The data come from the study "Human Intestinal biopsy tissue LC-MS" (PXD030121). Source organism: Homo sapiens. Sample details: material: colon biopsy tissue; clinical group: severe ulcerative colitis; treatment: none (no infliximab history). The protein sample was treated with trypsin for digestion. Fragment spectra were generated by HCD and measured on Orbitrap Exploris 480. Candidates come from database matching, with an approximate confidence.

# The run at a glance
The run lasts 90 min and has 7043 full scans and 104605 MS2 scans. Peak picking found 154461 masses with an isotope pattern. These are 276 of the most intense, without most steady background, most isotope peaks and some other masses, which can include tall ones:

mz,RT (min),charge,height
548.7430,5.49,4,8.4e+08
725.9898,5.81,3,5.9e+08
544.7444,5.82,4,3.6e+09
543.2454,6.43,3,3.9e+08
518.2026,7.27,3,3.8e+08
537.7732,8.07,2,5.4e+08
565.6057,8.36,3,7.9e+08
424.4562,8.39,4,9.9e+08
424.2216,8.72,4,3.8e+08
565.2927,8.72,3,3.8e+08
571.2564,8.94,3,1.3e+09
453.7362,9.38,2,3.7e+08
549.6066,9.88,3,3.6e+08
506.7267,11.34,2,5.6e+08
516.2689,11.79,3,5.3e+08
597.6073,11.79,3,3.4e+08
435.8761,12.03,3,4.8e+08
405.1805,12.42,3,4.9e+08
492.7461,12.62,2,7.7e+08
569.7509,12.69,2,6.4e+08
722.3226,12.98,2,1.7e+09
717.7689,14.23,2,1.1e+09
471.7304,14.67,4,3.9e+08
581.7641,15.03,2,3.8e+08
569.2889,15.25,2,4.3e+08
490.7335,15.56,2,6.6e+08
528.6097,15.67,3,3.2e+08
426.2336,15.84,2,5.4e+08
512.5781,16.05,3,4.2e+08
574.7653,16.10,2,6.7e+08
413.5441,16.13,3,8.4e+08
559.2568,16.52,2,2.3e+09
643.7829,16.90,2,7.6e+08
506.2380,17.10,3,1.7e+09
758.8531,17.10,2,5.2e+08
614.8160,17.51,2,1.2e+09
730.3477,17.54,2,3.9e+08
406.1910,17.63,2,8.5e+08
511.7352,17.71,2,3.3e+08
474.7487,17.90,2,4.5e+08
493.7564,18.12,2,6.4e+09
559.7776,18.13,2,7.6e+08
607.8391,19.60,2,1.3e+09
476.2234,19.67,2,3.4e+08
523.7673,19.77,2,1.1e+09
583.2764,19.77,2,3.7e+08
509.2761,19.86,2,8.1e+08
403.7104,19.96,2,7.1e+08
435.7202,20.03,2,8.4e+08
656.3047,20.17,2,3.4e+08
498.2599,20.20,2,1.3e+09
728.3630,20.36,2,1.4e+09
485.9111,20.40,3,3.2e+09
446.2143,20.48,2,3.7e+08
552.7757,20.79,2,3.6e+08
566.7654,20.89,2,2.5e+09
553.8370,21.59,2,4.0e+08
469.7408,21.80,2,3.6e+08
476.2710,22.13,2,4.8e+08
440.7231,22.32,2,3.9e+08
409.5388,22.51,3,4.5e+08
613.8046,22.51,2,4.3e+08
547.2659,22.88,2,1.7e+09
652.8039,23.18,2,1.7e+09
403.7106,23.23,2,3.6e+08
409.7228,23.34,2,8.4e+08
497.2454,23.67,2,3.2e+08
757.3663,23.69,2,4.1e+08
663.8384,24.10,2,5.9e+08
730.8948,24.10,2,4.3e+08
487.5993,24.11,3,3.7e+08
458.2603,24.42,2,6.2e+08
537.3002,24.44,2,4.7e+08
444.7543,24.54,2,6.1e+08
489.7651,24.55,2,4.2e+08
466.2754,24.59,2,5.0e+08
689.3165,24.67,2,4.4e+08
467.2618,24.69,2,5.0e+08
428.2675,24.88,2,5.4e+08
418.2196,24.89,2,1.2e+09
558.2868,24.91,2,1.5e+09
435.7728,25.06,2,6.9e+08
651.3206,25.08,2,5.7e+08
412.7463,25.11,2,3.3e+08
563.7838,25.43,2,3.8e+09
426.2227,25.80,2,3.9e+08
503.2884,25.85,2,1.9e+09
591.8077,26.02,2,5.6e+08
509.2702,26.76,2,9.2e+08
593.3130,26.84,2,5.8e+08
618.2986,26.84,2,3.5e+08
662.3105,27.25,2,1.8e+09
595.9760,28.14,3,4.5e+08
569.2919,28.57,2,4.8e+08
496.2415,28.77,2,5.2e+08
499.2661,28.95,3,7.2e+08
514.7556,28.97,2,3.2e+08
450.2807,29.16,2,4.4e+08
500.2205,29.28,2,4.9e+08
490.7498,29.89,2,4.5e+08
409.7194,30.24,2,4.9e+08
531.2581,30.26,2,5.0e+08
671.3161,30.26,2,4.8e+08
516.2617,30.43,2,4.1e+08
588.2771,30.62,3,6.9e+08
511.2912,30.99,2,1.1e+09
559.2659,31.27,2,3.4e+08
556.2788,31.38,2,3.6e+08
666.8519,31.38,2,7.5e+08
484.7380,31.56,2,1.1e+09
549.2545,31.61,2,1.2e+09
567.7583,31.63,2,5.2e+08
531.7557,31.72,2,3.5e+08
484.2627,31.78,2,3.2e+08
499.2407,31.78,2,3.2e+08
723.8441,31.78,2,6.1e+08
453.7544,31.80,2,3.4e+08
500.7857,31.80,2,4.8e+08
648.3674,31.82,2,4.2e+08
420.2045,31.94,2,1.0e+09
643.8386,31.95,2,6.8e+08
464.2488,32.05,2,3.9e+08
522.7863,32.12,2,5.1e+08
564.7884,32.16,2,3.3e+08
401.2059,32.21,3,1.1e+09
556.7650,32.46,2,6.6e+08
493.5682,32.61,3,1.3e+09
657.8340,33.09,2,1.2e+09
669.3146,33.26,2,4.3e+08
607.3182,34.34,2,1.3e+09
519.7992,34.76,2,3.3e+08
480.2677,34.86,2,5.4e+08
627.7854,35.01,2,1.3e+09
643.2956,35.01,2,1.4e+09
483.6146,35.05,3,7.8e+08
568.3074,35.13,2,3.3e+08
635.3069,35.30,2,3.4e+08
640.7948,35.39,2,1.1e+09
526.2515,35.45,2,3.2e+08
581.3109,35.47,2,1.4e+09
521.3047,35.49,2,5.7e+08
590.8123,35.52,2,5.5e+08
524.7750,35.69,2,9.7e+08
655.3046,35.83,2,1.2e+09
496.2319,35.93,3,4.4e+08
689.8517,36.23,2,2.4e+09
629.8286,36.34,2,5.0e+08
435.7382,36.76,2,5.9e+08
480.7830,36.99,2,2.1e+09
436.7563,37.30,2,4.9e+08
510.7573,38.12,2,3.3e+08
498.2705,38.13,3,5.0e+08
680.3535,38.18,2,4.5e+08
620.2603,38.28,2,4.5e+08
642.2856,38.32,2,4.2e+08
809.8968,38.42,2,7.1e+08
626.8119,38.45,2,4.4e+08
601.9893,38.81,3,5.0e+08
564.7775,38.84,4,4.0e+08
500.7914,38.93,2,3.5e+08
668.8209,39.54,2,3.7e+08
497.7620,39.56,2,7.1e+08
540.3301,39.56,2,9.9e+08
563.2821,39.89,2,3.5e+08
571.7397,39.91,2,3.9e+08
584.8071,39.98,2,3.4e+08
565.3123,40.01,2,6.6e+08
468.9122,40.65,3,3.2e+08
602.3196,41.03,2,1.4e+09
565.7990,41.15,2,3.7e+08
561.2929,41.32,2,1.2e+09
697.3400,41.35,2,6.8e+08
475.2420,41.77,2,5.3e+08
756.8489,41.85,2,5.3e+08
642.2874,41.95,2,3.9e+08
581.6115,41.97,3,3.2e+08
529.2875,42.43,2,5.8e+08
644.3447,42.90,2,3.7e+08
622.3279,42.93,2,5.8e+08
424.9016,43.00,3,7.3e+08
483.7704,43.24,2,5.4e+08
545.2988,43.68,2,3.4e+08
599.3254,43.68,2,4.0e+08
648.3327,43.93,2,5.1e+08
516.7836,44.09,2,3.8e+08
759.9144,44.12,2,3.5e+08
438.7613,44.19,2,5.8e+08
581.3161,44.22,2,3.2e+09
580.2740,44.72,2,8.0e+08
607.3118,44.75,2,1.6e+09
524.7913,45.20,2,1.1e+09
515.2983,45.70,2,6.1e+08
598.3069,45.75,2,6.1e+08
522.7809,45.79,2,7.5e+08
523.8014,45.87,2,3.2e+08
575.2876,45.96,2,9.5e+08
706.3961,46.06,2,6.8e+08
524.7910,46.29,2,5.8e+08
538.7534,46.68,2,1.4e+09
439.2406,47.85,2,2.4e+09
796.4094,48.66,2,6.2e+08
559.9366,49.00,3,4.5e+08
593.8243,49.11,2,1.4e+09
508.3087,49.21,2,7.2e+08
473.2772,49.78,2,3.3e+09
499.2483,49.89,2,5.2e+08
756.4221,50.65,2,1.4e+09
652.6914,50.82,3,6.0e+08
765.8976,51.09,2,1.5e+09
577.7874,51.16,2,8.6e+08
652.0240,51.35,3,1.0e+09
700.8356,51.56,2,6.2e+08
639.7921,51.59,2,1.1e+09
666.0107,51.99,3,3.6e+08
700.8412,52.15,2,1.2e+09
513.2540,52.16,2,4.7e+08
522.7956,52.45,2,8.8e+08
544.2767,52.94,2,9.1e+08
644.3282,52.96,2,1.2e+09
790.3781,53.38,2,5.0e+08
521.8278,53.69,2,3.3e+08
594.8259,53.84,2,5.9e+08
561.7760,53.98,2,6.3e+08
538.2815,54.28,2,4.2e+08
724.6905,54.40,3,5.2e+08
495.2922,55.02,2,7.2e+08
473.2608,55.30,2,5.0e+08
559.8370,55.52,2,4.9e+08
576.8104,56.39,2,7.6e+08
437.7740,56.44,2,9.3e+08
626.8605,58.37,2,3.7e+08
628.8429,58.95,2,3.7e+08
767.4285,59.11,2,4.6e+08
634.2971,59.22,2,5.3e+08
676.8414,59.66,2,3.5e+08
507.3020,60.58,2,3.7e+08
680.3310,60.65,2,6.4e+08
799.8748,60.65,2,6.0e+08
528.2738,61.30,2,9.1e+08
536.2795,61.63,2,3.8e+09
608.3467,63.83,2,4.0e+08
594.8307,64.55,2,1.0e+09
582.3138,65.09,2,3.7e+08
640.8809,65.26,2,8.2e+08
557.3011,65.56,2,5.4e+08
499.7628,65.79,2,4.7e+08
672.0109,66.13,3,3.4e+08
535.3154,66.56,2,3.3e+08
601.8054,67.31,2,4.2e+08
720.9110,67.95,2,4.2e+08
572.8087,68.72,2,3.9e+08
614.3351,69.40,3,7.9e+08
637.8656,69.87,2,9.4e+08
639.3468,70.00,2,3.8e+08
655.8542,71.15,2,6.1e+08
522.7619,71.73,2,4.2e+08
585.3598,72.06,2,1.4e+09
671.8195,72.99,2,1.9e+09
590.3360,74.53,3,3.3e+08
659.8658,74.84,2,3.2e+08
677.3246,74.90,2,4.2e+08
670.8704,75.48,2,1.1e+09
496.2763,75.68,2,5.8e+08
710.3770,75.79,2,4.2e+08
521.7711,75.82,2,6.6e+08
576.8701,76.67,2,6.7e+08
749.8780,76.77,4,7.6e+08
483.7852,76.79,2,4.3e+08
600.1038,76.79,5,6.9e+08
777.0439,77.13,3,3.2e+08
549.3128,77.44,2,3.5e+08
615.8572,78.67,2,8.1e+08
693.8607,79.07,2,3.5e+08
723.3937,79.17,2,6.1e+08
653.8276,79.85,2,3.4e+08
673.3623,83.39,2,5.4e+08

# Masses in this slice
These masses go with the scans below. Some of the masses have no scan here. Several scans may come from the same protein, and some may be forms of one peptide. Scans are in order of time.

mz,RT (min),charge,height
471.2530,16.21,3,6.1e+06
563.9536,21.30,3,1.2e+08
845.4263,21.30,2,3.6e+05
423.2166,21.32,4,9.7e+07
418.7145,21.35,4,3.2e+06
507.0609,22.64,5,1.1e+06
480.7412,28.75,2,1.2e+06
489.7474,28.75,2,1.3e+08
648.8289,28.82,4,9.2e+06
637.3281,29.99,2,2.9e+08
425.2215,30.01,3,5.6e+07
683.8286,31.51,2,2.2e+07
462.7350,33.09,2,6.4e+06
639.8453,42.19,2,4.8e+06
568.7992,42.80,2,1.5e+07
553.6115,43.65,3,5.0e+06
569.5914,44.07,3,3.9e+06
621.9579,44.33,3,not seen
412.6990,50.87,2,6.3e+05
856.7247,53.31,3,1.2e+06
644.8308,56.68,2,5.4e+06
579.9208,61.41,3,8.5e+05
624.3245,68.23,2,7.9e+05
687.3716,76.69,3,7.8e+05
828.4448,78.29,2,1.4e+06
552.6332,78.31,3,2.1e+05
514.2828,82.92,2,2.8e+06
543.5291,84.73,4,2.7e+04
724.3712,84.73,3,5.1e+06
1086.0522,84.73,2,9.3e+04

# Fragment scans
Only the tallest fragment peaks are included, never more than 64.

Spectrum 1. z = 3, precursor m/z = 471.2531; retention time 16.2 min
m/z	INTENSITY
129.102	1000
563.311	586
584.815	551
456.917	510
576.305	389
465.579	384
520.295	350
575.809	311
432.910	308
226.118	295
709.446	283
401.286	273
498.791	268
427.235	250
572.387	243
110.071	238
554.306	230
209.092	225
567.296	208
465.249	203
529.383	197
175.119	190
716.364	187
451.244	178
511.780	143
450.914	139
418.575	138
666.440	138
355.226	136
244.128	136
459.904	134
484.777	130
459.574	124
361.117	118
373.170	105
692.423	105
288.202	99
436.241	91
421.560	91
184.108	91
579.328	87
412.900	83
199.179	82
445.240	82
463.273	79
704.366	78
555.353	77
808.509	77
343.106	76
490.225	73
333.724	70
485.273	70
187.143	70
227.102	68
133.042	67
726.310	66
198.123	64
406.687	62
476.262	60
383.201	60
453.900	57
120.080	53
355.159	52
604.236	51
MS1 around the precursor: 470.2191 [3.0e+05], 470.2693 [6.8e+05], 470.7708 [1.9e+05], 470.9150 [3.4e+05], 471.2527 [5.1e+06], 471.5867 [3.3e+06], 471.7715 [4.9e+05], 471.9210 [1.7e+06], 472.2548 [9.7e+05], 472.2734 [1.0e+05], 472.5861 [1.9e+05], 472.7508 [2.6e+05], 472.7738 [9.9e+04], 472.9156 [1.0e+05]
Hits:
1. DKEAC(+57.02)VHK(+43.01)ILR	90%
Peak assignments: 175.119 = y(1) +R, 288.202 = y(2) +L, 401.286 = y(3) +I, 572.387 = y(4) +K(+43.01), 709.446 = y(5) +H, 355.226 = y(5)(2+), 808.509 = y(6) +V, 484.777 = y(7)(2+) +C(+57.02), 520.295 = y(8)(2+) +A, 584.815 = y(9)(2+) +E, 432.910 = y(10)(3+) +K, 244.128 = b(2) +DK, 373.170 = b(3) +E, 604.236 = b(5) +AC(+57.02), 692.423 = y(5)-17, 476.262 = y(7)-17(2+), 511.780 = y(8)-17(2+), 575.809 = y(9)-18(2+), 576.305 = y(9)-17(2+), 226.118 = b(2)-18, 227.102 = b(2)-17, 355.159 = b(3)-18, 465.249 = parent-18(3+), 465.579 = parent-17(3+), 343.106 = int. EAC(+57.02)-18, 361.117 = int. EAC(+57.02), 110.071 = immonium H, 133.042 = immonium C(cam)

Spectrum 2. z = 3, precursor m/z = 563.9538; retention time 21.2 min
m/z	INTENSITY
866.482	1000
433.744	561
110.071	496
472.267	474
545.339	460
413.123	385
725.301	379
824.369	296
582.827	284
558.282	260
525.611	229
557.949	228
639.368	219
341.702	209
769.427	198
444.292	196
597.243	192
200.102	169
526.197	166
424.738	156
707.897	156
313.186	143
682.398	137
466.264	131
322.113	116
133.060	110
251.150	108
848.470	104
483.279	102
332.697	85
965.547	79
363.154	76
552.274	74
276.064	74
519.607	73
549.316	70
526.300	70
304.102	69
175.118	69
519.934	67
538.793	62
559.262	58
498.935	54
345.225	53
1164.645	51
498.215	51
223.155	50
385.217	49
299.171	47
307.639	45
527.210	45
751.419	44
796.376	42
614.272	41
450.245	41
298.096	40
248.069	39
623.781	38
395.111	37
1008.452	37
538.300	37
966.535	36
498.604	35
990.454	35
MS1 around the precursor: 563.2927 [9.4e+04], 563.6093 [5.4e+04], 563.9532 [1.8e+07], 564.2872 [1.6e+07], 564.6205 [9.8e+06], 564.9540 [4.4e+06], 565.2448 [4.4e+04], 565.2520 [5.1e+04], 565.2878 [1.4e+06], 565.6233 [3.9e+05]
Hits:
1. DC(+57.02)HLAQVPSHTVVAR	99%
Peak assignments: 175.118 = y(1) +R, 345.225 = y(3) +VA, 444.292 = y(4) +V, 545.339 = y(5) +T, 682.398 = y(6) +H, 341.702 = y(6)(2+), 769.427 = y(7) +S, 385.217 = y(7)(2+), 866.482 = y(8) +P, 433.744 = y(8)(2+), 965.547 = y(9) +V, 483.279 = y(9)(2+), 1164.645 = y(11) +AQ, 582.827 = y(11)(2+), 639.368 = y(12)(2+) +L, 707.897 = y(13)(2+) +H, 472.267 = y(13)(3+), 525.611 = y(14)(3+) +C(+57.02), 276.064 = b(2) +DC(+57.02), 413.123 = b(3) +H, 597.243 = b(5) +LA, 725.301 = b(6) +Q, 363.154 = b(6)(2+), 824.369 = b(7) +V, 1008.452 = b(9) +PS, 623.781 = b(11)(2+) +HT, 332.697 = y(6)-18(2+), 751.419 = y(7)-18, 848.470 = y(8)-18, 424.738 = y(8)-18(2+), 538.300 = y(10)-18(2+), 538.793 = y(10)-17(2+), 395.111 = b(3)-18, 248.069 = a(2), 796.376 = a(7), 557.949 = parent-18(3+), 558.282 = parent-17(3+), 200.102 = int. AQ, 223.155 = int. HL-28, 251.150 = int. HL, 298.096 = int. C(+57.02)H, 299.171 = int. AQV, 313.186 = int. LAQ, 450.245 = int. HLAQ, 110.071 = immonium H

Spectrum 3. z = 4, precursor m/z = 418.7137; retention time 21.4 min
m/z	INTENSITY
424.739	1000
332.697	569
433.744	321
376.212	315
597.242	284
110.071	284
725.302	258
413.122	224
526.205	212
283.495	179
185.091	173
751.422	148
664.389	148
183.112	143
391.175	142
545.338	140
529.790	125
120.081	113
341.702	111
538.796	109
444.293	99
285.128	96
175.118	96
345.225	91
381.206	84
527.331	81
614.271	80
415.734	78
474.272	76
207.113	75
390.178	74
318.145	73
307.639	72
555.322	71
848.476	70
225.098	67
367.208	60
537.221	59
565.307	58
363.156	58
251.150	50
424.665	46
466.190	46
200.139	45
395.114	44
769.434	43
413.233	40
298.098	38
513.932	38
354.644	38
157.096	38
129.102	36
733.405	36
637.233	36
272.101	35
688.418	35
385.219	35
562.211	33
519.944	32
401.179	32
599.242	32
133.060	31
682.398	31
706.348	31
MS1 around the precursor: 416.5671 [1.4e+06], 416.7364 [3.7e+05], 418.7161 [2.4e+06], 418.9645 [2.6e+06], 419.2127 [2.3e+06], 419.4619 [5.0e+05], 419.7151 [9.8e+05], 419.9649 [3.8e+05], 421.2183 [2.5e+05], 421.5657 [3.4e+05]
Hits: no confident match

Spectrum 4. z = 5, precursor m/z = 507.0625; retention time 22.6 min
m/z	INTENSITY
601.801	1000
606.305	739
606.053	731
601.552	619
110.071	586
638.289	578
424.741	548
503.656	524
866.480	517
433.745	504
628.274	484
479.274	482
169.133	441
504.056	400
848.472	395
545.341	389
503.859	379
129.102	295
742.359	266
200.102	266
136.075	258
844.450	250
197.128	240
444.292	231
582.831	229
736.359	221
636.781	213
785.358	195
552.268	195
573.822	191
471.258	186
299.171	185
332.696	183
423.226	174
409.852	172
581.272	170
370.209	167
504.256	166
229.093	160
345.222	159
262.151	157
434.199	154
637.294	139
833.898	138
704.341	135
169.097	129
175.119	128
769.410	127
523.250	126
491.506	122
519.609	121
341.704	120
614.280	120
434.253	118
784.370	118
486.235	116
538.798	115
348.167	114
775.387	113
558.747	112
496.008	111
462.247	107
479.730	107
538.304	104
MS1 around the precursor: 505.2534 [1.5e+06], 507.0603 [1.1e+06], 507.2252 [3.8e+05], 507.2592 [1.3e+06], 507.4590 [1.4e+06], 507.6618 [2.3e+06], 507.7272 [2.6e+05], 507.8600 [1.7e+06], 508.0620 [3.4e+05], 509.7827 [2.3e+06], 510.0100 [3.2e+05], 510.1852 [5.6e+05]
Hits: not identified

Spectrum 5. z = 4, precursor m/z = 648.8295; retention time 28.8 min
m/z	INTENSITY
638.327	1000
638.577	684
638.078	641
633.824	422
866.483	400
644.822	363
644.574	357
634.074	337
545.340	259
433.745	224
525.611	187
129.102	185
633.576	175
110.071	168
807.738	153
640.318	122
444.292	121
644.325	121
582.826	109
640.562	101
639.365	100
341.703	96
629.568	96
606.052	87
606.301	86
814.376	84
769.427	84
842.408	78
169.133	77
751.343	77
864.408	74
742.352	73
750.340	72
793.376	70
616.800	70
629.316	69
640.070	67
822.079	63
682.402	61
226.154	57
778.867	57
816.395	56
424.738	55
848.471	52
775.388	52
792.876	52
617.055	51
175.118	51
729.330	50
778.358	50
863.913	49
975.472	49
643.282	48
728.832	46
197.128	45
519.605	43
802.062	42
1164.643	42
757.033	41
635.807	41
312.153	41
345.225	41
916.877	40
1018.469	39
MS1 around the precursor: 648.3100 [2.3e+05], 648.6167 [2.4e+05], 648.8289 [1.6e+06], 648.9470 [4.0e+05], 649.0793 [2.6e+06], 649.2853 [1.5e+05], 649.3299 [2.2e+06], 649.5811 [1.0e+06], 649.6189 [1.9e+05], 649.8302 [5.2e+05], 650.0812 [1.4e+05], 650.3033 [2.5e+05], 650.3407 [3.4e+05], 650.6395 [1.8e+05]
Compared with scan 2, the neutral mass is about 902.45 Da heavier. Shared peaks include scan 2's y(6)(2+), y(7), y(8), y(8)(2+), y(11), y(11)(2+), y(12)(2+) and y(14)(3+). Moved by the same mass, divided by the ion's charge: scan 2's b(6)(2+) to 814.376 (b(13)(2+) here).
Hits:
1. KPVDEYK(+43.01)DC(+57.02)HLAQVPSHTVVAR	75%
Peak assignments: 175.118 = y(1) +R, 345.225 = y(3) +VA, 444.292 = y(4) +V, 545.340 = y(5) +T, 682.402 = y(6) +H, 341.703 = y(6)(2+), 769.427 = y(7) +S, 866.483 = y(8) +P, 433.745 = y(8)(2+), 1164.643 = y(11) +AQV, 582.826 = y(11)(2+), 639.365 = y(12)(2+) +L, 525.611 = y(14)(3+) +C(+57.02)H, 822.079 = y(21)(3+), 616.800 = y(21)(4+), 226.154 = b(2) +KP, 814.376 = b(13)(2+), 863.913 = b(14)(2+) +V, 848.471 = y(8)-18, 424.738 = y(8)-18(2+), 644.325 = parent-18(4+), 644.574 = parent-17(4+), 312.153 = int. PVD, 110.071 = immonium H, 617.055 = y(21)(4+) iso1, 644.822 = parent-17(4+) iso1, 864.408 = b(14)(2+) iso1

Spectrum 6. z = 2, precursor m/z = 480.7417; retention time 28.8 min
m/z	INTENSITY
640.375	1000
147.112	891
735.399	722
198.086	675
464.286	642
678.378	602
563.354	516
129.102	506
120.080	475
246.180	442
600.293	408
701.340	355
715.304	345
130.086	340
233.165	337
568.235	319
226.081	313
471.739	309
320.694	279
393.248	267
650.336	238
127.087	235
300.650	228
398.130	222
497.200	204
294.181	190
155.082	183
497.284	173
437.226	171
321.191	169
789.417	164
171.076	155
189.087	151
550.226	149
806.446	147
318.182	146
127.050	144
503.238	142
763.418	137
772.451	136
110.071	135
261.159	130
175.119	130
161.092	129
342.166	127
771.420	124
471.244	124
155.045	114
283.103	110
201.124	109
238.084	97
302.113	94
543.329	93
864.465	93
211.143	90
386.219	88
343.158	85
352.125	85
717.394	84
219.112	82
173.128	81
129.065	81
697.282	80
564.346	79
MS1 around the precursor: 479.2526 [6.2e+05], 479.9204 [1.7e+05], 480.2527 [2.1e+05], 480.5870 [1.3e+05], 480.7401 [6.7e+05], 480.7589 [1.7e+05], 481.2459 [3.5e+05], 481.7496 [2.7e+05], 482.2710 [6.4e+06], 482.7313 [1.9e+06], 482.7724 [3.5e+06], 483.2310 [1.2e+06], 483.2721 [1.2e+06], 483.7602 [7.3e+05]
Hits:
1. D(-18.01)GAGDVAFVK	90%
Peak assignments: 147.112 = y(1) +K, 246.180 = y(2) +V, 393.248 = y(3) +F, 464.286 = y(4) +A, 563.354 = y(5) +V, 678.378 = y(6) +D, 735.399 = y(7) +G, 155.045 = b(2) +D(-18.01)G, 226.081 = b(3) +A, 283.103 = b(4) +G, 398.130 = b(5) +D, 497.200 = b(6) +V, 568.235 = b(7) +A, 715.304 = b(8) +F, 129.102 = y(1)-18, 130.086 = y(1)-17, 717.394 = y(7)-18, 789.417 = y(8)-17, 550.226 = b(7)-18, 127.050 = a(2), 198.086 = a(3), 471.739 = parent-18(2+), 129.065 = int. GA, 219.112 = int. AF, 318.182 = int. VAF, 343.158 = int. AGDV, 120.080 = immonium F

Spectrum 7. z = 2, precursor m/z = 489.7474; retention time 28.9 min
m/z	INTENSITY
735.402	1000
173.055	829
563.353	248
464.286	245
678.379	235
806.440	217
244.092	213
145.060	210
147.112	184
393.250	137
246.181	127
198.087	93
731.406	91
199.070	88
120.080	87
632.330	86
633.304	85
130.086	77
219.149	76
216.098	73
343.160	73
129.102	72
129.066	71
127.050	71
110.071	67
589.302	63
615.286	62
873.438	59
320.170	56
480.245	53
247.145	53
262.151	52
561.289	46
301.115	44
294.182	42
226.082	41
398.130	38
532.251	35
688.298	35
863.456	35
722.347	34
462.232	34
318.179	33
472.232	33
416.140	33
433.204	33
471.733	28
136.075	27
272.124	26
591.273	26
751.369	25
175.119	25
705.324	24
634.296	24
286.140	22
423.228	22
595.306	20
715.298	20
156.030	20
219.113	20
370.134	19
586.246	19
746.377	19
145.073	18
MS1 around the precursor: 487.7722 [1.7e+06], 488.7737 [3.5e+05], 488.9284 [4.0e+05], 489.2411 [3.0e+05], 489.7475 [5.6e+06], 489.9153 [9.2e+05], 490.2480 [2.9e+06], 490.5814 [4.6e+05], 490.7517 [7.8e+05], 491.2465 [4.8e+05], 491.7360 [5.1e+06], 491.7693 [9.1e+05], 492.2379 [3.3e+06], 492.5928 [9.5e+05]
Compared with scan 6, the neutral mass is about 18.01 Da heavier. Shared peaks include that scan's y(1), y(2), y(3), y(4), y(5), y(6) and y(7). Shifted by that mass: scan 6's b(2) to 173.055, b(3) to 244.092, b(4) to 301.115, b(5) to 416.140, b(7) to 586.246.
Hits:
1. DGAGDVAFVK	99%
Peak assignments: 147.112 = y(1) +K, 246.181 = y(2) +V, 393.250 = y(3) +F, 464.286 = y(4) +A, 563.353 = y(5) +V, 678.379 = y(6) +D, 735.402 = y(7) +G, 806.440 = y(8) +A, 863.456 = y(9) +G, 173.055 = b(2) +DG, 244.092 = b(3) +A, 301.115 = b(4) +G, 416.140 = b(5) +D, 586.246 = b(7) +VA, 129.102 = y(1)-18, 130.086 = y(1)-17, 423.228 = y(9)-18(2+), 226.082 = b(3)-18, 398.130 = b(5)-18, 715.298 = b(8)-18, 145.060 = a(2), 216.098 = a(3), 129.066 = int. GA, 219.113 = int. AF, 219.149 = int. FV-28, 247.145 = int. FV, 272.124 = int. GDV, 286.140 = int. DVA, 318.179 = int. VAF, 343.160 = int. AGDV, 433.204 = int. DVAF, 120.080 = immonium F

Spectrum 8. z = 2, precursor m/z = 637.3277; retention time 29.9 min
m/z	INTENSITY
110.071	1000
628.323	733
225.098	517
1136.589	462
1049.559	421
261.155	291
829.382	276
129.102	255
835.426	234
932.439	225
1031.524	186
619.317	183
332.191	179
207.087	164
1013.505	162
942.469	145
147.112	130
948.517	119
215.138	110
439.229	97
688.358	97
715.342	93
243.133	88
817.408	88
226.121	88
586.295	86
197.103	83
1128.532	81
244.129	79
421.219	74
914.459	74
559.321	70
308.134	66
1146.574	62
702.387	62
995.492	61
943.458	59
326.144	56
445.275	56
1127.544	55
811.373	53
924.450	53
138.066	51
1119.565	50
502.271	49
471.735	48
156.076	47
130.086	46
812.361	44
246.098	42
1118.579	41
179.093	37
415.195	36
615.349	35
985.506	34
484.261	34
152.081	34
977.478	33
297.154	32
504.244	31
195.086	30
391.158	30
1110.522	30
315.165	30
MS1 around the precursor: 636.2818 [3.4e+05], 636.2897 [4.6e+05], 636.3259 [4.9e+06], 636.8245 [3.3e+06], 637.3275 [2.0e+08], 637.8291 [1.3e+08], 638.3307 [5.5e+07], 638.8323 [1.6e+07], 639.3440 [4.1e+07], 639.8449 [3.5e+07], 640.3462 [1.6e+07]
Hits:
1. HSTIFENLANK	99%
Peak assignments: 147.112 = y(1) +K, 261.155 = y(2) +N, 332.191 = y(3) +A, 445.275 = y(4) +L, 559.321 = y(5) +N, 688.358 = y(6) +E, 835.426 = y(7) +F, 948.517 = y(8) +I, 1049.559 = y(9) +T, 1136.589 = y(10) +S, 225.098 = b(2) +HS, 326.144 = b(3) +T, 439.229 = b(4) +I, 586.295 = b(5) +F, 715.342 = b(6) +E, 829.382 = b(7) +N, 415.195 = b(7)(2+), 942.469 = b(8) +L, 471.735 = b(8)(2+), 1013.505 = b(9) +A, 1127.544 = b(10) +N, 129.102 = y(1)-18, 130.086 = y(1)-17, 244.129 = y(2)-17, 315.165 = y(3)-17, 1118.579 = y(10)-18, 1119.565 = y(10)-17, 207.087 = b(2)-18, 308.134 = b(3)-18, 421.219 = b(4)-18, 811.373 = b(7)-18, 812.361 = b(7)-17, 924.450 = b(8)-18, 995.492 = b(9)-18, 1110.522 = b(10)-17, 197.103 = a(2), 985.506 = a(9), 628.323 = parent-18(2+), 215.138 = int. TI, 391.158 = int. FEN, 504.244 = int. IFEN, 110.071 = immonium H

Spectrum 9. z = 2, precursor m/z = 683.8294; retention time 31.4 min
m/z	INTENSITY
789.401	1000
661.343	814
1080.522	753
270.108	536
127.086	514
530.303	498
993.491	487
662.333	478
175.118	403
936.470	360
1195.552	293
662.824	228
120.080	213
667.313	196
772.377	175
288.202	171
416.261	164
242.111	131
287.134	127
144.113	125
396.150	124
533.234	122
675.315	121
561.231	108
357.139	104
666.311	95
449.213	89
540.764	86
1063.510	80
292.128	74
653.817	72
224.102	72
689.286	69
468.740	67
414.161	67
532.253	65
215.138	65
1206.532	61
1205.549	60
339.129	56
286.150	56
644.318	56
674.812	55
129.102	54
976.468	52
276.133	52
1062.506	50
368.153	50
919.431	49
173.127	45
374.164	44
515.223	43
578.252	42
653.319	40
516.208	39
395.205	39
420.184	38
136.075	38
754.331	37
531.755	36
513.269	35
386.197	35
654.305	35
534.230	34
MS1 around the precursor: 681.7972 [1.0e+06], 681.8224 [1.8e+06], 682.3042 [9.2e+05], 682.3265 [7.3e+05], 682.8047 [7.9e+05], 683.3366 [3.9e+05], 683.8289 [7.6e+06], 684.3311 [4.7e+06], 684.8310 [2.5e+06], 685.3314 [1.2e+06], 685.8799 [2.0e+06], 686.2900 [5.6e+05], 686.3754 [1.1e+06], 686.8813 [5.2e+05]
Hits:
1. K(+43.01)DSGFQMNQLR	75%
2. (+43.01)-KDSGFQMNQLR	15%
Peak assignments (first sequence): 175.118 = y(1) +R, 288.202 = y(2) +L, 416.261 = y(3) +Q, 530.303 = y(4) +N, 661.343 = y(5) +M, 789.401 = y(6) +Q, 395.205 = y(6)(2+), 936.470 = y(7) +F, 468.740 = y(7)(2+), 993.491 = y(8) +G, 1080.522 = y(9) +S, 540.764 = y(9)(2+), 1195.552 = y(10) +D, 287.134 = b(2) +K(+43.01)D, 374.164 = b(3) +S, 578.252 = b(5) +GF, 644.318 = y(5)-17, 772.377 = y(6)-17, 976.468 = y(8)-17, 1062.506 = y(9)-18, 531.755 = y(9)-18(2+), 532.253 = y(9)-17(2+), 270.108 = b(2)-17, 357.139 = b(3)-17, 414.161 = b(4)-17, 561.231 = b(5)-17, 689.286 = b(6)-17, 144.113 = a(1), 675.315 = parent-17(2+), 276.133 = int. FQ, 292.128 = int. SGF, 420.184 = int. SGFQ, 120.080 = immonium F

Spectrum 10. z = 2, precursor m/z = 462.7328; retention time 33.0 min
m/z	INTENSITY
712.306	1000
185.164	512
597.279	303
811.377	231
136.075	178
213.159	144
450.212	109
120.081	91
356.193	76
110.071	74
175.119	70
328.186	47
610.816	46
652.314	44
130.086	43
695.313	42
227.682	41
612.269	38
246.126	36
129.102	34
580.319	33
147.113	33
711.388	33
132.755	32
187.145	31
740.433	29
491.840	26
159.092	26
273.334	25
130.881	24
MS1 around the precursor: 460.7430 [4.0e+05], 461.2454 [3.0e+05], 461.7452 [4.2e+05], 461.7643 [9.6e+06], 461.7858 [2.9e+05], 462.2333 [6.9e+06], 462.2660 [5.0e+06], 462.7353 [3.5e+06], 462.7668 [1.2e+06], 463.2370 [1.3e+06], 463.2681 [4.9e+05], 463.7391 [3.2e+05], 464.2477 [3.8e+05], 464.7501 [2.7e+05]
Hits:
1. IVDFGMSR	99%
Peak assignments: 175.119 = y(1) +R, 450.212 = y(4) +GMS, 597.279 = y(5) +F, 712.306 = y(6) +D, 811.377 = y(7) +V, 213.159 = b(2) +IV, 328.186 = b(3) +D, 185.164 = a(2), 120.081 = immonium F

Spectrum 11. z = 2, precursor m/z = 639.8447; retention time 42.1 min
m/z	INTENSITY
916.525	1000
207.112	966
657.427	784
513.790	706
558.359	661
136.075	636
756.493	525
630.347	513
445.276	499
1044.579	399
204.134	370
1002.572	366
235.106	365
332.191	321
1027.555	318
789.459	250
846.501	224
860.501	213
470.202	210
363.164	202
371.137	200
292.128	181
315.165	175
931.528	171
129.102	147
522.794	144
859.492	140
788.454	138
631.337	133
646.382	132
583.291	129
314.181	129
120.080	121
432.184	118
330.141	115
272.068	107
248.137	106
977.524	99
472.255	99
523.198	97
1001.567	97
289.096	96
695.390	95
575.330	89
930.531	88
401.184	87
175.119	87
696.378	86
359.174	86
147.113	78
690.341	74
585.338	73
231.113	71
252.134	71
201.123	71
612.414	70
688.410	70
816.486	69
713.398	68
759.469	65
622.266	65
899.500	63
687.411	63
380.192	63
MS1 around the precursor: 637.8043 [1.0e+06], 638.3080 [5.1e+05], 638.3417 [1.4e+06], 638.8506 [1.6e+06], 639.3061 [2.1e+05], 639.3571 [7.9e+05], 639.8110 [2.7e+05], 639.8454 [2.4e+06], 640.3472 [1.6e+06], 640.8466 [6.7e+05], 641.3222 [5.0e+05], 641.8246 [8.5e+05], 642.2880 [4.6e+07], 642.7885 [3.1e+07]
Hits:
1. AYQC(+57.02)VVLLQGK	99%
Peak assignments: 147.113 = y(1) +K, 204.134 = y(2) +G, 332.191 = y(3) +Q, 445.276 = y(4) +L, 558.359 = y(5) +L, 657.427 = y(6) +V, 756.493 = y(7) +V, 916.525 = y(8) +C(+57.02), 1044.579 = y(9) +Q, 522.794 = y(9)(2+), 235.106 = b(2) +AY, 363.164 = b(3) +Q, 523.198 = b(4) +C(+57.02), 622.266 = b(5) +V, 129.102 = y(1)-18, 314.181 = y(3)-18, 315.165 = y(3)-17, 899.500 = y(8)-17, 1027.555 = y(9)-17, 207.112 = a(2), 631.337 = parent-17(2+), 289.096 = int. QC(+57.02), 292.128 = int. YQ, 359.174 = int. C(+57.02)VV, 472.255 = int. C(+57.02)VVL, 136.075 = immonium Y
Another precursor seems to contribute: QFAAATIQTIGR (2+), giving 175.119 = y(1), 687.411 = y(6), 788.454 = y(7), 859.492 = y(8), 930.531 = y(9), 1001.567 = y(10)

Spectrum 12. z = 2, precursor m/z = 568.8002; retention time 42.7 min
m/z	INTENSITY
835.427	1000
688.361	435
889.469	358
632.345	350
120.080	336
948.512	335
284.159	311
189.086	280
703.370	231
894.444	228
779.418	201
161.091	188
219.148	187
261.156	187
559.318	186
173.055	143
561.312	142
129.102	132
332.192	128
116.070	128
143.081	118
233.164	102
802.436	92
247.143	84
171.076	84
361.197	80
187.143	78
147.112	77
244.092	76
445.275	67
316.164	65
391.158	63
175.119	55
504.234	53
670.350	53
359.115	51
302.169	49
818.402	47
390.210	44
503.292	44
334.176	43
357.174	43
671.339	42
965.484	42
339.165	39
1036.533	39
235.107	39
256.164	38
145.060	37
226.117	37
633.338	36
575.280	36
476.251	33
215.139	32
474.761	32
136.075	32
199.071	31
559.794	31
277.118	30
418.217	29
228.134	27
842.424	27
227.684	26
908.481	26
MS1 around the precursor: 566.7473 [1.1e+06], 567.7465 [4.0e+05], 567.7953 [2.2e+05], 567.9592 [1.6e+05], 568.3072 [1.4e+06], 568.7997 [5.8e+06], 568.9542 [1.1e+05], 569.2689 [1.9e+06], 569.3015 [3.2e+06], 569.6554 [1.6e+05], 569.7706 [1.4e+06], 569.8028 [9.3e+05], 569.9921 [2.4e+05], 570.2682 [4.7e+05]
Relative to scan 8, this peptide measures about 137.06 Da lighter. The peaks in common include scan 8's y(1), y(2), y(3), y(4), y(5), y(6), y(7) and y(8). Shifted by that mass: scan 8's b(3) to 189.086 (b(2) here), b(4) to 302.169 (b(3) here).
Hits:
1. STIFENLANK	99%
Peak assignments: 147.112 = y(1) +K, 261.156 = y(2) +N, 332.192 = y(3) +A, 445.275 = y(4) +L, 559.318 = y(5) +N, 688.361 = y(6) +E, 835.427 = y(7) +F, 418.217 = y(7)(2+), 948.512 = y(8) +I, 474.761 = y(8)(2+), 189.086 = b(2) +ST, 302.169 = b(3) +I, 129.102 = y(1)-18, 670.350 = y(6)-18, 671.339 = y(6)-17, 818.402 = y(7)-17, 171.076 = b(2)-18, 284.159 = b(3)-18, 161.091 = a(2), 559.794 = parent-18(2+), 187.143 = int. TI-28, 215.139 = int. TI, 228.134 = int. NL, 244.092 = int. EN, 277.118 = int. FE, 339.165 = int. ENL-18, 357.174 = int. ENL, 391.158 = int. FEN, 120.080 = immonium F

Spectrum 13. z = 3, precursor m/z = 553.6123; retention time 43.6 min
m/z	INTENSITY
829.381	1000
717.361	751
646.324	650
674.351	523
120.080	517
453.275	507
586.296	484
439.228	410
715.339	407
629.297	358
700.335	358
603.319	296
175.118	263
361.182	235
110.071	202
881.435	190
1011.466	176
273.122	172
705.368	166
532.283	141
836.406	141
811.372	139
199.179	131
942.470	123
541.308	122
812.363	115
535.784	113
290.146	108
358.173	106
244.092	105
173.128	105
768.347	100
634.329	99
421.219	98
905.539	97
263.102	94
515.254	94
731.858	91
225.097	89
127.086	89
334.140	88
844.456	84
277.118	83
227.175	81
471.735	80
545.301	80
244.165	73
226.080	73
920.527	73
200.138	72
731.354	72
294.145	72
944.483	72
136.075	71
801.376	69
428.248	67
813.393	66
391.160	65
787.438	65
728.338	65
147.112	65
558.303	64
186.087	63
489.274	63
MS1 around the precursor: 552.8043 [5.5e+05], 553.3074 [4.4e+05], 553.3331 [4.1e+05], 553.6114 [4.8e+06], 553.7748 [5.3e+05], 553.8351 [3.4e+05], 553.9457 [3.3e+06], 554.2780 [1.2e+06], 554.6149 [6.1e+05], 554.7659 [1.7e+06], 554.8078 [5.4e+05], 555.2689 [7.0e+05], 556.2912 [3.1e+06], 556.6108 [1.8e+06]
Against scan 8, the neutral mass is about 385.17 Da heavier. Shared peaks include that scan's b(2), b(4), b(5), b(6), b(7), b(8) and b(8)(2+). Shifted by that mass: that scan's y(1) to 532.283 (y(4) here), y(2) to 646.324 (y(5) here), y(3) to 717.361 (y(6) here), y(5) to 944.483 (y(8) here).
Hits:
1. HSTIFENLANK(+43.01)ADR	90%
Peak assignments: 175.118 = y(1) +R, 290.146 = y(2) +D, 361.182 = y(3) +A, 532.283 = y(4) +K(+43.01), 646.324 = y(5) +N, 717.361 = y(6) +A, 944.483 = y(8) +NL, 225.097 = b(2) +HS, 439.228 = b(4) +TI, 586.296 = b(5) +F, 715.339 = b(6) +E, 358.173 = b(6)(2+), 829.381 = b(7) +N, 942.470 = b(8) +L, 471.735 = b(8)(2+), 515.254 = y(4)-17, 629.297 = y(5)-17, 700.335 = y(6)-17, 421.219 = b(4)-18, 811.372 = b(7)-18, 558.303 = a(5), 186.087 = int. AN, 226.080 = int. EN-18, 244.092 = int. EN, 277.118 = int. FE, 391.160 = int. FEN, 110.071 = immonium H, 120.080 = immonium F

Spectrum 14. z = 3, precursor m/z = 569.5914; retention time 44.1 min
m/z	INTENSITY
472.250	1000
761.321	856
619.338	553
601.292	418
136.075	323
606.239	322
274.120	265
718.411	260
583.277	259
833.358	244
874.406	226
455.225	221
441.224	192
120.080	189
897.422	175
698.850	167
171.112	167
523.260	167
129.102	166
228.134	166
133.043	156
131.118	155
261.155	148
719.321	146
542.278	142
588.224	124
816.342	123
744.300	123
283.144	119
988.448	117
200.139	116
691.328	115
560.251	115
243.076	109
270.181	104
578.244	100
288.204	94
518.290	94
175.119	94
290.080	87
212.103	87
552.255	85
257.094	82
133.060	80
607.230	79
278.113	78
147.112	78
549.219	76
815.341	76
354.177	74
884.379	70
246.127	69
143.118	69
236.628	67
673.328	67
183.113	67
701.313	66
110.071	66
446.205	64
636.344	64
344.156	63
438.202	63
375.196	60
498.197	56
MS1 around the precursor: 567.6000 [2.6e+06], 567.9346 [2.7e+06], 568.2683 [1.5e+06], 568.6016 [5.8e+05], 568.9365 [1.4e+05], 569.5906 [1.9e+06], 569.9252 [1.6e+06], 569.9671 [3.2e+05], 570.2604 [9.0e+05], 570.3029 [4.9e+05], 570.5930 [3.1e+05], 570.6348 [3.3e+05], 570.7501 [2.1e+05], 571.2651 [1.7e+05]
Hits:
1. LC(+57.02)MGSGLNLC(+57.02)EPNNK	99%
Peak assignments: 147.112 = y(1) +K, 261.155 = y(2) +N, 375.196 = y(3) +N, 472.250 = y(4) +P, 236.628 = y(4)(2+), 601.292 = y(5) +E, 761.321 = y(6) +C(+57.02), 874.406 = y(7) +L, 988.448 = y(8) +N, 274.120 = b(2) +LC(+57.02), 549.219 = b(5) +MGS, 606.239 = b(6) +G, 719.321 = b(7) +L, 833.358 = b(8) +N, 129.102 = y(1)-18, 455.225 = y(4)-17, 583.277 = y(5)-18, 744.300 = y(6)-17, 588.224 = b(6)-18, 701.313 = b(7)-18, 815.341 = b(8)-18, 816.342 = b(8)-17, 246.127 = a(2), 578.244 = a(6), 691.328 = a(7), 143.118 = int. GL-28, 171.112 = int. GL, 200.139 = int. LN-28, 212.103 = int. PN, 228.134 = int. LN, 290.080 = int. C(+57.02)E, 133.043 = immonium C(cam)

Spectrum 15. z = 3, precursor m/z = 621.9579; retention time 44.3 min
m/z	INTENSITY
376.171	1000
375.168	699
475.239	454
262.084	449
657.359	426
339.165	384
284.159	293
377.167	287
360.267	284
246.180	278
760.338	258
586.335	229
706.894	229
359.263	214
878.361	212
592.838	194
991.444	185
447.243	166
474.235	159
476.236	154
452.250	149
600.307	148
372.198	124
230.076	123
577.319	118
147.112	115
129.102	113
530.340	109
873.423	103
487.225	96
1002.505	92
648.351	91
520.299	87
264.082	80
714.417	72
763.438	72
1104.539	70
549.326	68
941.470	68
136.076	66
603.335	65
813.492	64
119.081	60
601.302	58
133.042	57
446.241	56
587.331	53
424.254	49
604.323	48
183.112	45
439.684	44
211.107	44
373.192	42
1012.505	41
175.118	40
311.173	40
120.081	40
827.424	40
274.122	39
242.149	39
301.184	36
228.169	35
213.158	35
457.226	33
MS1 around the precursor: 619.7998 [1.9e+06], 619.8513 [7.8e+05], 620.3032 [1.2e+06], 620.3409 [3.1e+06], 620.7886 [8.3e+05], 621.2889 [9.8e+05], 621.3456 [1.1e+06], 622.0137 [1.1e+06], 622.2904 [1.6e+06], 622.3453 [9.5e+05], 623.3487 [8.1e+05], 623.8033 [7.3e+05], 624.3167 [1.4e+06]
Hits:
1. ADRDQYELLC(+57.02)LDNT(-18.01)R	85%
Peak assignments: 175.118 = y(1) +R, 372.198 = y(3) +NT(-18.01), 487.225 = y(4) +D, 600.307 = y(5) +L, 760.338 = y(6) +C(+57.02), 873.423 = y(7) +L, 878.361 = b(7), 439.684 = b(7)(2+), 991.444 = b(8) +L, 133.042 = immonium C(cam), 136.076 = immonium Y

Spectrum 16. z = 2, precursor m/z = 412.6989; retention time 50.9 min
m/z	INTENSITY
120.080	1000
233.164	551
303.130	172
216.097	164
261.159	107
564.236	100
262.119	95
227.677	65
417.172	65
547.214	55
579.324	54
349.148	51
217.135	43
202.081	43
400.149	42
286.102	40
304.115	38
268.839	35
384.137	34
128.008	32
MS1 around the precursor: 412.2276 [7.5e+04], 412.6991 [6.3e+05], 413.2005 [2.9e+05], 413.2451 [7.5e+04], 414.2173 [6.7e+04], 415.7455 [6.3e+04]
Hits:
1. FLFNSNT(-18.01)	55%
2. FLFNS(-18.01)NT	35%
Peak assignments (first sequence): 216.097 = y(2) +NT(-18.01), 303.130 = y(3) +S, 417.172 = y(4) +N, 564.236 = y(5) +F, 261.159 = b(2) +FL, 286.102 = y(3)-17, 400.149 = y(4)-17, 547.214 = y(5)-17, 233.164 = a(2), 202.081 = int. NS, 262.119 = int. FN, 349.148 = int. FNS, 120.080 = immonium F

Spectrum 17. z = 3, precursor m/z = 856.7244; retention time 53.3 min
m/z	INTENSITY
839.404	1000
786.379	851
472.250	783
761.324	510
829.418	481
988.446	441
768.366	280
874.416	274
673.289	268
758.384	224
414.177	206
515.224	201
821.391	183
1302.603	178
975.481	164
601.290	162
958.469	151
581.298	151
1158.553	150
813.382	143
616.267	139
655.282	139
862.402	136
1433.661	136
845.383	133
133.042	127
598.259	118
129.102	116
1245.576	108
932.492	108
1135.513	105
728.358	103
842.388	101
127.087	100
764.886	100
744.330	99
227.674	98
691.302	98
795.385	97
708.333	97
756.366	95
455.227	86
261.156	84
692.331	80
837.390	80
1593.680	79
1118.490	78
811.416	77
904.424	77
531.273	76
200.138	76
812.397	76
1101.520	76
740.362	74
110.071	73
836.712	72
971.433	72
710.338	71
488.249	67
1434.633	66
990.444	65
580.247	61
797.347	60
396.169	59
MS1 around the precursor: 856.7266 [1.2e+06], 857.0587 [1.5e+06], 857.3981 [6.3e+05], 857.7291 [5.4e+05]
Against scan 14, the neutral mass is about 861.40 Da heavier. Shared peaks include scan 14's y(2), y(4), y(5), y(6), y(7) and y(8). Moved by the same mass: that scan's b(2) to 1135.513 (b(9) here).
Hits:
1. KDSSLC(+57.02)K(+43.01)LC(+57.02)MGSGLNLC(+57.02)EPNNK	90%
Peak assignments: 261.156 = y(2) +NK, 472.250 = y(4) +PN, 601.290 = y(5) +E, 761.324 = y(6) +C(+57.02), 874.416 = y(7) +L, 988.446 = y(8) +N, 1101.520 = y(9) +L, 1158.553 = y(10) +G, 1245.576 = y(11) +S, 1302.603 = y(12) +G, 1433.661 = y(13) +M, 1593.680 = y(14) +C(+57.02), 797.347 = y(14)(2+), 531.273 = b(5), 691.302 = b(6) +C(+57.02), 862.402 = b(7) +K(+43.01), 975.481 = b(8) +L, 488.249 = b(8)(2+), 1135.513 = b(9) +C(+57.02), 904.424 = b(16)(2+), 129.102 = y(1)-18, 455.227 = y(4)-17, 971.433 = y(8)-17, 708.333 = y(13)-18(2+), 673.289 = b(6)-18, 845.383 = b(7)-17, 958.469 = b(8)-17, 1118.490 = b(9)-17, 133.042 = immonium C(cam)

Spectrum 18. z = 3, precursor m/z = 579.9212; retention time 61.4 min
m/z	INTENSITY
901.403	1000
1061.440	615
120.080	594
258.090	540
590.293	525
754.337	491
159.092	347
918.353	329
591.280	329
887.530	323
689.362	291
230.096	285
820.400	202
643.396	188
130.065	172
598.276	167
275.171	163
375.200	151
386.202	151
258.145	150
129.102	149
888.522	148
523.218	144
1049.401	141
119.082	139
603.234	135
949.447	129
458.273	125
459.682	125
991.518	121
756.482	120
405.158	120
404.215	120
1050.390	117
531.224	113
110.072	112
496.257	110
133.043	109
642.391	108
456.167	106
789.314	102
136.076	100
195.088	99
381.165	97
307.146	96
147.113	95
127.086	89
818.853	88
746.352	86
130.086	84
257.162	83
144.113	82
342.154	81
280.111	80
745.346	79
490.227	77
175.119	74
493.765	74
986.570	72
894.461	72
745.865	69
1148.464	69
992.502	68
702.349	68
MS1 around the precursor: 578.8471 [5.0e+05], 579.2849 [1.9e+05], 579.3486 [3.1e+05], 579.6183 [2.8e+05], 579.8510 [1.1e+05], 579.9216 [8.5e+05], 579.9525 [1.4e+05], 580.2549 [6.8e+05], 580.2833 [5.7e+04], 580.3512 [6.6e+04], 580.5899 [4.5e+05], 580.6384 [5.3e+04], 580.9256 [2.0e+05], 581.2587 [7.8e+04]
Hits:
1. TC(+57.02)GHFWEMVWEQK	99%
Peak assignments: 147.113 = y(1) +K, 275.171 = y(2) +Q, 404.215 = y(3) +E, 590.293 = y(4) +W, 689.362 = y(5) +V, 820.400 = y(6) +M, 949.447 = y(7) +E, 818.853 = y(12)(2+), 456.167 = b(4), 603.234 = b(5) +F, 789.314 = b(6) +W, 918.353 = b(7) +E, 459.682 = b(7)(2+), 1049.401 = b(8) +M, 1148.464 = b(9) +V, 129.102 = y(1)-18, 130.086 = y(1)-17, 257.162 = y(2)-18, 258.145 = y(2)-17, 386.202 = y(3)-18, 342.154 = int. GHF, 110.072 = immonium H, 120.080 = immonium F, 133.043 = immonium C(cam), 159.092 = immonium W

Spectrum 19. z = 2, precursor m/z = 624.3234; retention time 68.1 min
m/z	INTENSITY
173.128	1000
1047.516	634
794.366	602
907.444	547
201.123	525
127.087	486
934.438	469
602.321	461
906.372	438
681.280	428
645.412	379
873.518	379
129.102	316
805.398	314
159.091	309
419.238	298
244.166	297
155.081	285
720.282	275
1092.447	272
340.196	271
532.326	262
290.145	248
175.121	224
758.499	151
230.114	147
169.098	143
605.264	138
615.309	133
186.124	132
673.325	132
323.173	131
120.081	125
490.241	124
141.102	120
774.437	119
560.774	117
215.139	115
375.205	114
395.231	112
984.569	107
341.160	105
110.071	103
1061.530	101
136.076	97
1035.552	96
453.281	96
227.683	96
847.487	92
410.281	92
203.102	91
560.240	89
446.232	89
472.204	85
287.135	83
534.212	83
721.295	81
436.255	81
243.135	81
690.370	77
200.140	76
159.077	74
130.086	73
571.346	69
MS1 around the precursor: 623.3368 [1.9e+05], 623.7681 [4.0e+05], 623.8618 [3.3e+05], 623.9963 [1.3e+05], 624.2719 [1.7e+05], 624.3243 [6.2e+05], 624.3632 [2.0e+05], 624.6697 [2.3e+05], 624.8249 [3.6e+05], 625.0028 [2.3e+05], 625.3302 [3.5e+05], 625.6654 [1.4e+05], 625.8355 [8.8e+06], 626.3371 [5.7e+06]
Hits:
1. TVIEDMLAMPK	99%
Peak assignments: 244.166 = y(2) +PK, 375.205 = y(3) +M, 690.370 = y(6) +MLA, 805.398 = y(7) +D, 934.438 = y(8) +E, 1047.516 = y(9) +I, 201.123 = b(2) +TV, 129.102 = y(1)-18, 130.086 = y(1)-17, 173.128 = a(2), 615.309 = parent-18(2+)

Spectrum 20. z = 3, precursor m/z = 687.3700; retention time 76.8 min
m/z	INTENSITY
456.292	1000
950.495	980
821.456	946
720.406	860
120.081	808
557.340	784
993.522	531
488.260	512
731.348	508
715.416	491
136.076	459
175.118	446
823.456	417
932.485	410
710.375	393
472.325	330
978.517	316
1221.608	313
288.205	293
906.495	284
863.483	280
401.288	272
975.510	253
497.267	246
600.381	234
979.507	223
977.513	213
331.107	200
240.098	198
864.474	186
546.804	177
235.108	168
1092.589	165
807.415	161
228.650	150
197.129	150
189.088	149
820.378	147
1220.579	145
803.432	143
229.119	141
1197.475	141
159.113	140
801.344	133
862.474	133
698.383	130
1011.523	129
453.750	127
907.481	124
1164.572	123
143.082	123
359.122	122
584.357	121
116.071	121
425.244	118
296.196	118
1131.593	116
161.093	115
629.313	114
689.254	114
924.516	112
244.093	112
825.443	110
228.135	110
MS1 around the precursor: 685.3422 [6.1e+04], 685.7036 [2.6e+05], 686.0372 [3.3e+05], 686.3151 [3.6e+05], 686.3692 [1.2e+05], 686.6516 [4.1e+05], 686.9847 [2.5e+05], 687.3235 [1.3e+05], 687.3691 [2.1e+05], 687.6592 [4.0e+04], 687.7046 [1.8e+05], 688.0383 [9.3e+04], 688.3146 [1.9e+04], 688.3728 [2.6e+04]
Hits:
1. VPVLDEGLTSVETYTPAIR	99%
Peak assignments: 175.118 = y(1) +R, 288.205 = y(2) +I, 456.292 = y(4) +PA, 228.650 = y(4)(2+), 557.340 = y(5) +T, 720.406 = y(6) +Y, 821.456 = y(7) +T, 950.495 = y(8) +E, 932.485 = y(17)(2+), 197.129 = b(2) +VP, 296.196 = b(3) +V, 710.375 = b(7), 823.456 = b(8) +L, 924.516 = b(9) +T, 1011.523 = b(10) +S, 803.432 = y(7)-18, 906.495 = b(9)-18, 993.522 = b(10)-18, 1092.589 = b(11)-18, 161.093 = int. TS-28, 189.088 = int. TS, 229.119 = int. LD, 136.076 = immonium Y

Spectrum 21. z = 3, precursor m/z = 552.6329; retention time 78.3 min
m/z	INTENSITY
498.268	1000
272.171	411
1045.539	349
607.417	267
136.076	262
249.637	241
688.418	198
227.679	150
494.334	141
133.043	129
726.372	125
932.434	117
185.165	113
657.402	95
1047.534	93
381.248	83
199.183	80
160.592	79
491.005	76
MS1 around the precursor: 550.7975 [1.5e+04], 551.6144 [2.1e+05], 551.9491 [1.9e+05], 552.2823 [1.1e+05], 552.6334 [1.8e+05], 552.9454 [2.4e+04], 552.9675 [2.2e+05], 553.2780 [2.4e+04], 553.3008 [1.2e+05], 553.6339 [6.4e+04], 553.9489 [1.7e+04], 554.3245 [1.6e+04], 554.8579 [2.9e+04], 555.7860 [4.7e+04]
Hits:
1. IPIGLLYC(+57.02)DLPEPR	99%
Peak assignments: 272.171 = y(2) +PR, 498.268 = y(4) +PE, 249.637 = y(4)(2+), 726.372 = y(6) +DL, 381.248 = b(4), 494.334 = b(5) +L, 607.417 = b(6) +L, 1045.539 = b(9) +YC(+57.02)D, 657.402 = int. PIGLLY, 133.043 = immonium C(cam), 136.076 = immonium Y

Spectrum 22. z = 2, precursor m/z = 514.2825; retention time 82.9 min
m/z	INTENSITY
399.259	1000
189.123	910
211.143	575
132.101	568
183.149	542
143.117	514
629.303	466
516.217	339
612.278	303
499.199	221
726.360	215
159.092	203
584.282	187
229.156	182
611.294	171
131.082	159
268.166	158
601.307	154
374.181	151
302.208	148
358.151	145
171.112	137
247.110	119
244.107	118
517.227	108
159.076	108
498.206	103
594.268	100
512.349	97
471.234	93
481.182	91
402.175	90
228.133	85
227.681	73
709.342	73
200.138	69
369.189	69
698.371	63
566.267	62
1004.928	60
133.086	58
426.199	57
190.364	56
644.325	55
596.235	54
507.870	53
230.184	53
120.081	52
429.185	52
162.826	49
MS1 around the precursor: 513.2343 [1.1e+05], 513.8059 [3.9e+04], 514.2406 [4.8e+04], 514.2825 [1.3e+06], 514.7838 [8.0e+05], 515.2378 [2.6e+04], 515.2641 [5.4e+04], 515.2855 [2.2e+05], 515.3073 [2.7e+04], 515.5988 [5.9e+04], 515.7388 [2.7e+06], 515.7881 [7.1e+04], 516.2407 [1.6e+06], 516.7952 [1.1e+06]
Hits:
1. SAGWNIPIGL	99%
Peak assignments: 132.101 = y(1) +L, 189.123 = y(2) +G, 302.208 = y(3) +I, 399.259 = y(4) +P, 512.349 = y(5) +I, 159.076 = b(2) +SA, 402.175 = b(4) +GW, 516.217 = b(5) +N, 629.303 = b(6) +I, 726.360 = b(7) +P, 171.112 = y(2)-18, 498.206 = b(5)-18, 499.199 = b(5)-17, 611.294 = b(6)-18, 612.278 = b(6)-17, 131.082 = a(2), 374.181 = a(4), 601.307 = a(6), 183.149 = int. IP-28, 200.138 = int. NI-28, 211.143 = int. IP, 228.133 = int. NI, 244.107 = int. GW, 268.166 = int. PIG, 358.151 = int. GWN, 429.185 = int. AGWN, 471.234 = int. GWNI, 159.092 = immonium W

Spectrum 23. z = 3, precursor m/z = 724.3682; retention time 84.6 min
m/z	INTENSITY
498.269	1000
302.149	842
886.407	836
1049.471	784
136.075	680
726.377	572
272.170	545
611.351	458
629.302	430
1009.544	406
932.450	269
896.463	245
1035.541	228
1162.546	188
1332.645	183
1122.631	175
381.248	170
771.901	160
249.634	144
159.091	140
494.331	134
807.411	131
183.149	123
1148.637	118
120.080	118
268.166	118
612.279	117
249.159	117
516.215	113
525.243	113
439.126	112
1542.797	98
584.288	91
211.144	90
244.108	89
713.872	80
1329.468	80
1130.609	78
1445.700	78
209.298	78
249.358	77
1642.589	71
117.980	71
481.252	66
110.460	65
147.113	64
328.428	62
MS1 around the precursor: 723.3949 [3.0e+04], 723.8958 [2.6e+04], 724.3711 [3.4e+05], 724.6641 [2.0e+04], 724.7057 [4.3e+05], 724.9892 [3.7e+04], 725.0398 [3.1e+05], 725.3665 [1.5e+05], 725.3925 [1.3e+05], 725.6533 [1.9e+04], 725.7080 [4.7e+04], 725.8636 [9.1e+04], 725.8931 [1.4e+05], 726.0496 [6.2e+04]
Compared with scan 21, the neutral mass is about 515.21 Da heavier. Recurring here: scan 21's y(2), y(4), y(4)(2+) and y(6). Shifted by that mass: that scan's b(4) to 896.463 (b(9) here), b(5) to 1009.544 (b(10) here), b(6) to 1122.631 (b(11) here).
Hits:
1. SAGWNIPIGLLYC(+57.02)DLPEPR	99%
Peak assignments: 272.170 = y(2) +PR, 498.269 = y(4) +PE, 249.634 = y(4)(2+), 611.351 = y(5) +L, 726.377 = y(6) +D, 886.407 = y(7) +C(+57.02), 1049.471 = y(8) +Y, 525.243 = y(8)(2+), 1162.546 = y(9) +L, 1332.645 = y(11) +GL, 1542.797 = y(13) +PI, 771.901 = y(13)(2+), 516.215 = b(5), 629.302 = b(6) +I, 896.463 = b(9) +PIG, 1009.544 = b(10) +L, 1122.631 = b(11) +L, 1445.700 = b(13) +YC(+57.02), 612.279 = b(6)-17, 183.149 = int. IP-28, 211.144 = int. IP, 244.108 = int. GW, 268.166 = int. PIG, 381.248 = int. IPIG, 439.126 = int. YC(+57.02)D, 494.331 = int. PIGLL, 136.075 = immonium Y, 159.091 = immonium W

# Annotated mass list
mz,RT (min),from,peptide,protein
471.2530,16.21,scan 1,DKEAC(+57.02)VHK(+43.01)ILR,TF
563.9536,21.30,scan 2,DC(+57.02)HLAQVPSHTVVAR,TF
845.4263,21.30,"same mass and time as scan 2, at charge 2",DC(+57.02)HLAQVPSHTVVAR,TF
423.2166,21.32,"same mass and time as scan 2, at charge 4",DC(+57.02)HLAQVPSHTVVAR,TF
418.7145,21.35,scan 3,unknown,-
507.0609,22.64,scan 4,unknown,-
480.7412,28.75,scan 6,D(-18.01)GAGDVAFVK,TF
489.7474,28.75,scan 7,DGAGDVAFVK,TF
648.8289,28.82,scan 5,KPVDEYK(+43.01)DC(+57.02)HLAQVPSHTVVAR (uncertain),"TF, if the peptide is right"
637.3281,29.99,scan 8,HSTIFENLANK,TF
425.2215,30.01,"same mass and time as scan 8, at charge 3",HSTIFENLANK,TF
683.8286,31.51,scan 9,K(+43.01)DSGFQMNQLR (site uncertain),TF
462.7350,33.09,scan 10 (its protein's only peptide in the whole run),IVDFGMSR,STK17B (rests on one peptide)
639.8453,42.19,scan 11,AYQC(+57.02)VVLLQGK,RARS1
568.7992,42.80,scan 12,STIFENLANK,TF
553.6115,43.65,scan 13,HSTIFENLANK(+43.01)ADR,TF
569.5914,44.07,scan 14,LC(+57.02)MGSGLNLC(+57.02)EPNNK,TF
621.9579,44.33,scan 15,ADRDQYELLC(+57.02)LDNT(-18.01)R,TF
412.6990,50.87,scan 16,FLFNSNT(-18.01) (site uncertain),PTPN1
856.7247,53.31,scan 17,KDSSLC(+57.02)K(+43.01)LC(+57.02)MGSGLNLC(+57.02)EPNNK,TF
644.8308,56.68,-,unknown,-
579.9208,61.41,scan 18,TC(+57.02)GHFWEMVWEQK,PTPN1
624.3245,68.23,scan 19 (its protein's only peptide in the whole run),TVIEDMLAMPK,GAS1 (rests on one peptide)
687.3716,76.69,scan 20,VPVLDEGLTSVETYTPAIR,AHCTF1
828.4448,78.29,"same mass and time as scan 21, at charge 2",IPIGLLYC(+57.02)DLPEPR,TF
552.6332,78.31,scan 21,IPIGLLYC(+57.02)DLPEPR,TF
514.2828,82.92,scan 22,SAGWNIPIGL,TF
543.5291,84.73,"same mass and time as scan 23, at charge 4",SAGWNIPIGLLYC(+57.02)DLPEPR,TF
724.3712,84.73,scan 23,SAGWNIPIGLLYC(+57.02)DLPEPR,TF
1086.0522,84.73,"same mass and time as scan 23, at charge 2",SAGWNIPIGLLYC(+57.02)DLPEPR,TF

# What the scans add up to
- Scans 1, 2, 6, 7, 8, 9, 12, 13, 14, 15, 17, 21, 22 and 23: 13 peptides of Serotransferrin (TF, P02787). These scans cover residues 122-132, 144-162, 216-251, 259-273, 509-530 and 611-621 of its 698 residues. Scan 5 may belong here too.
- Scans 16 and 18: 2 peptides of Tyrosine-protein phosphatase non-receptor type 1 (PTPN1, P18031). These scans cover residues 91-103 and 429-435 of its 435 residues.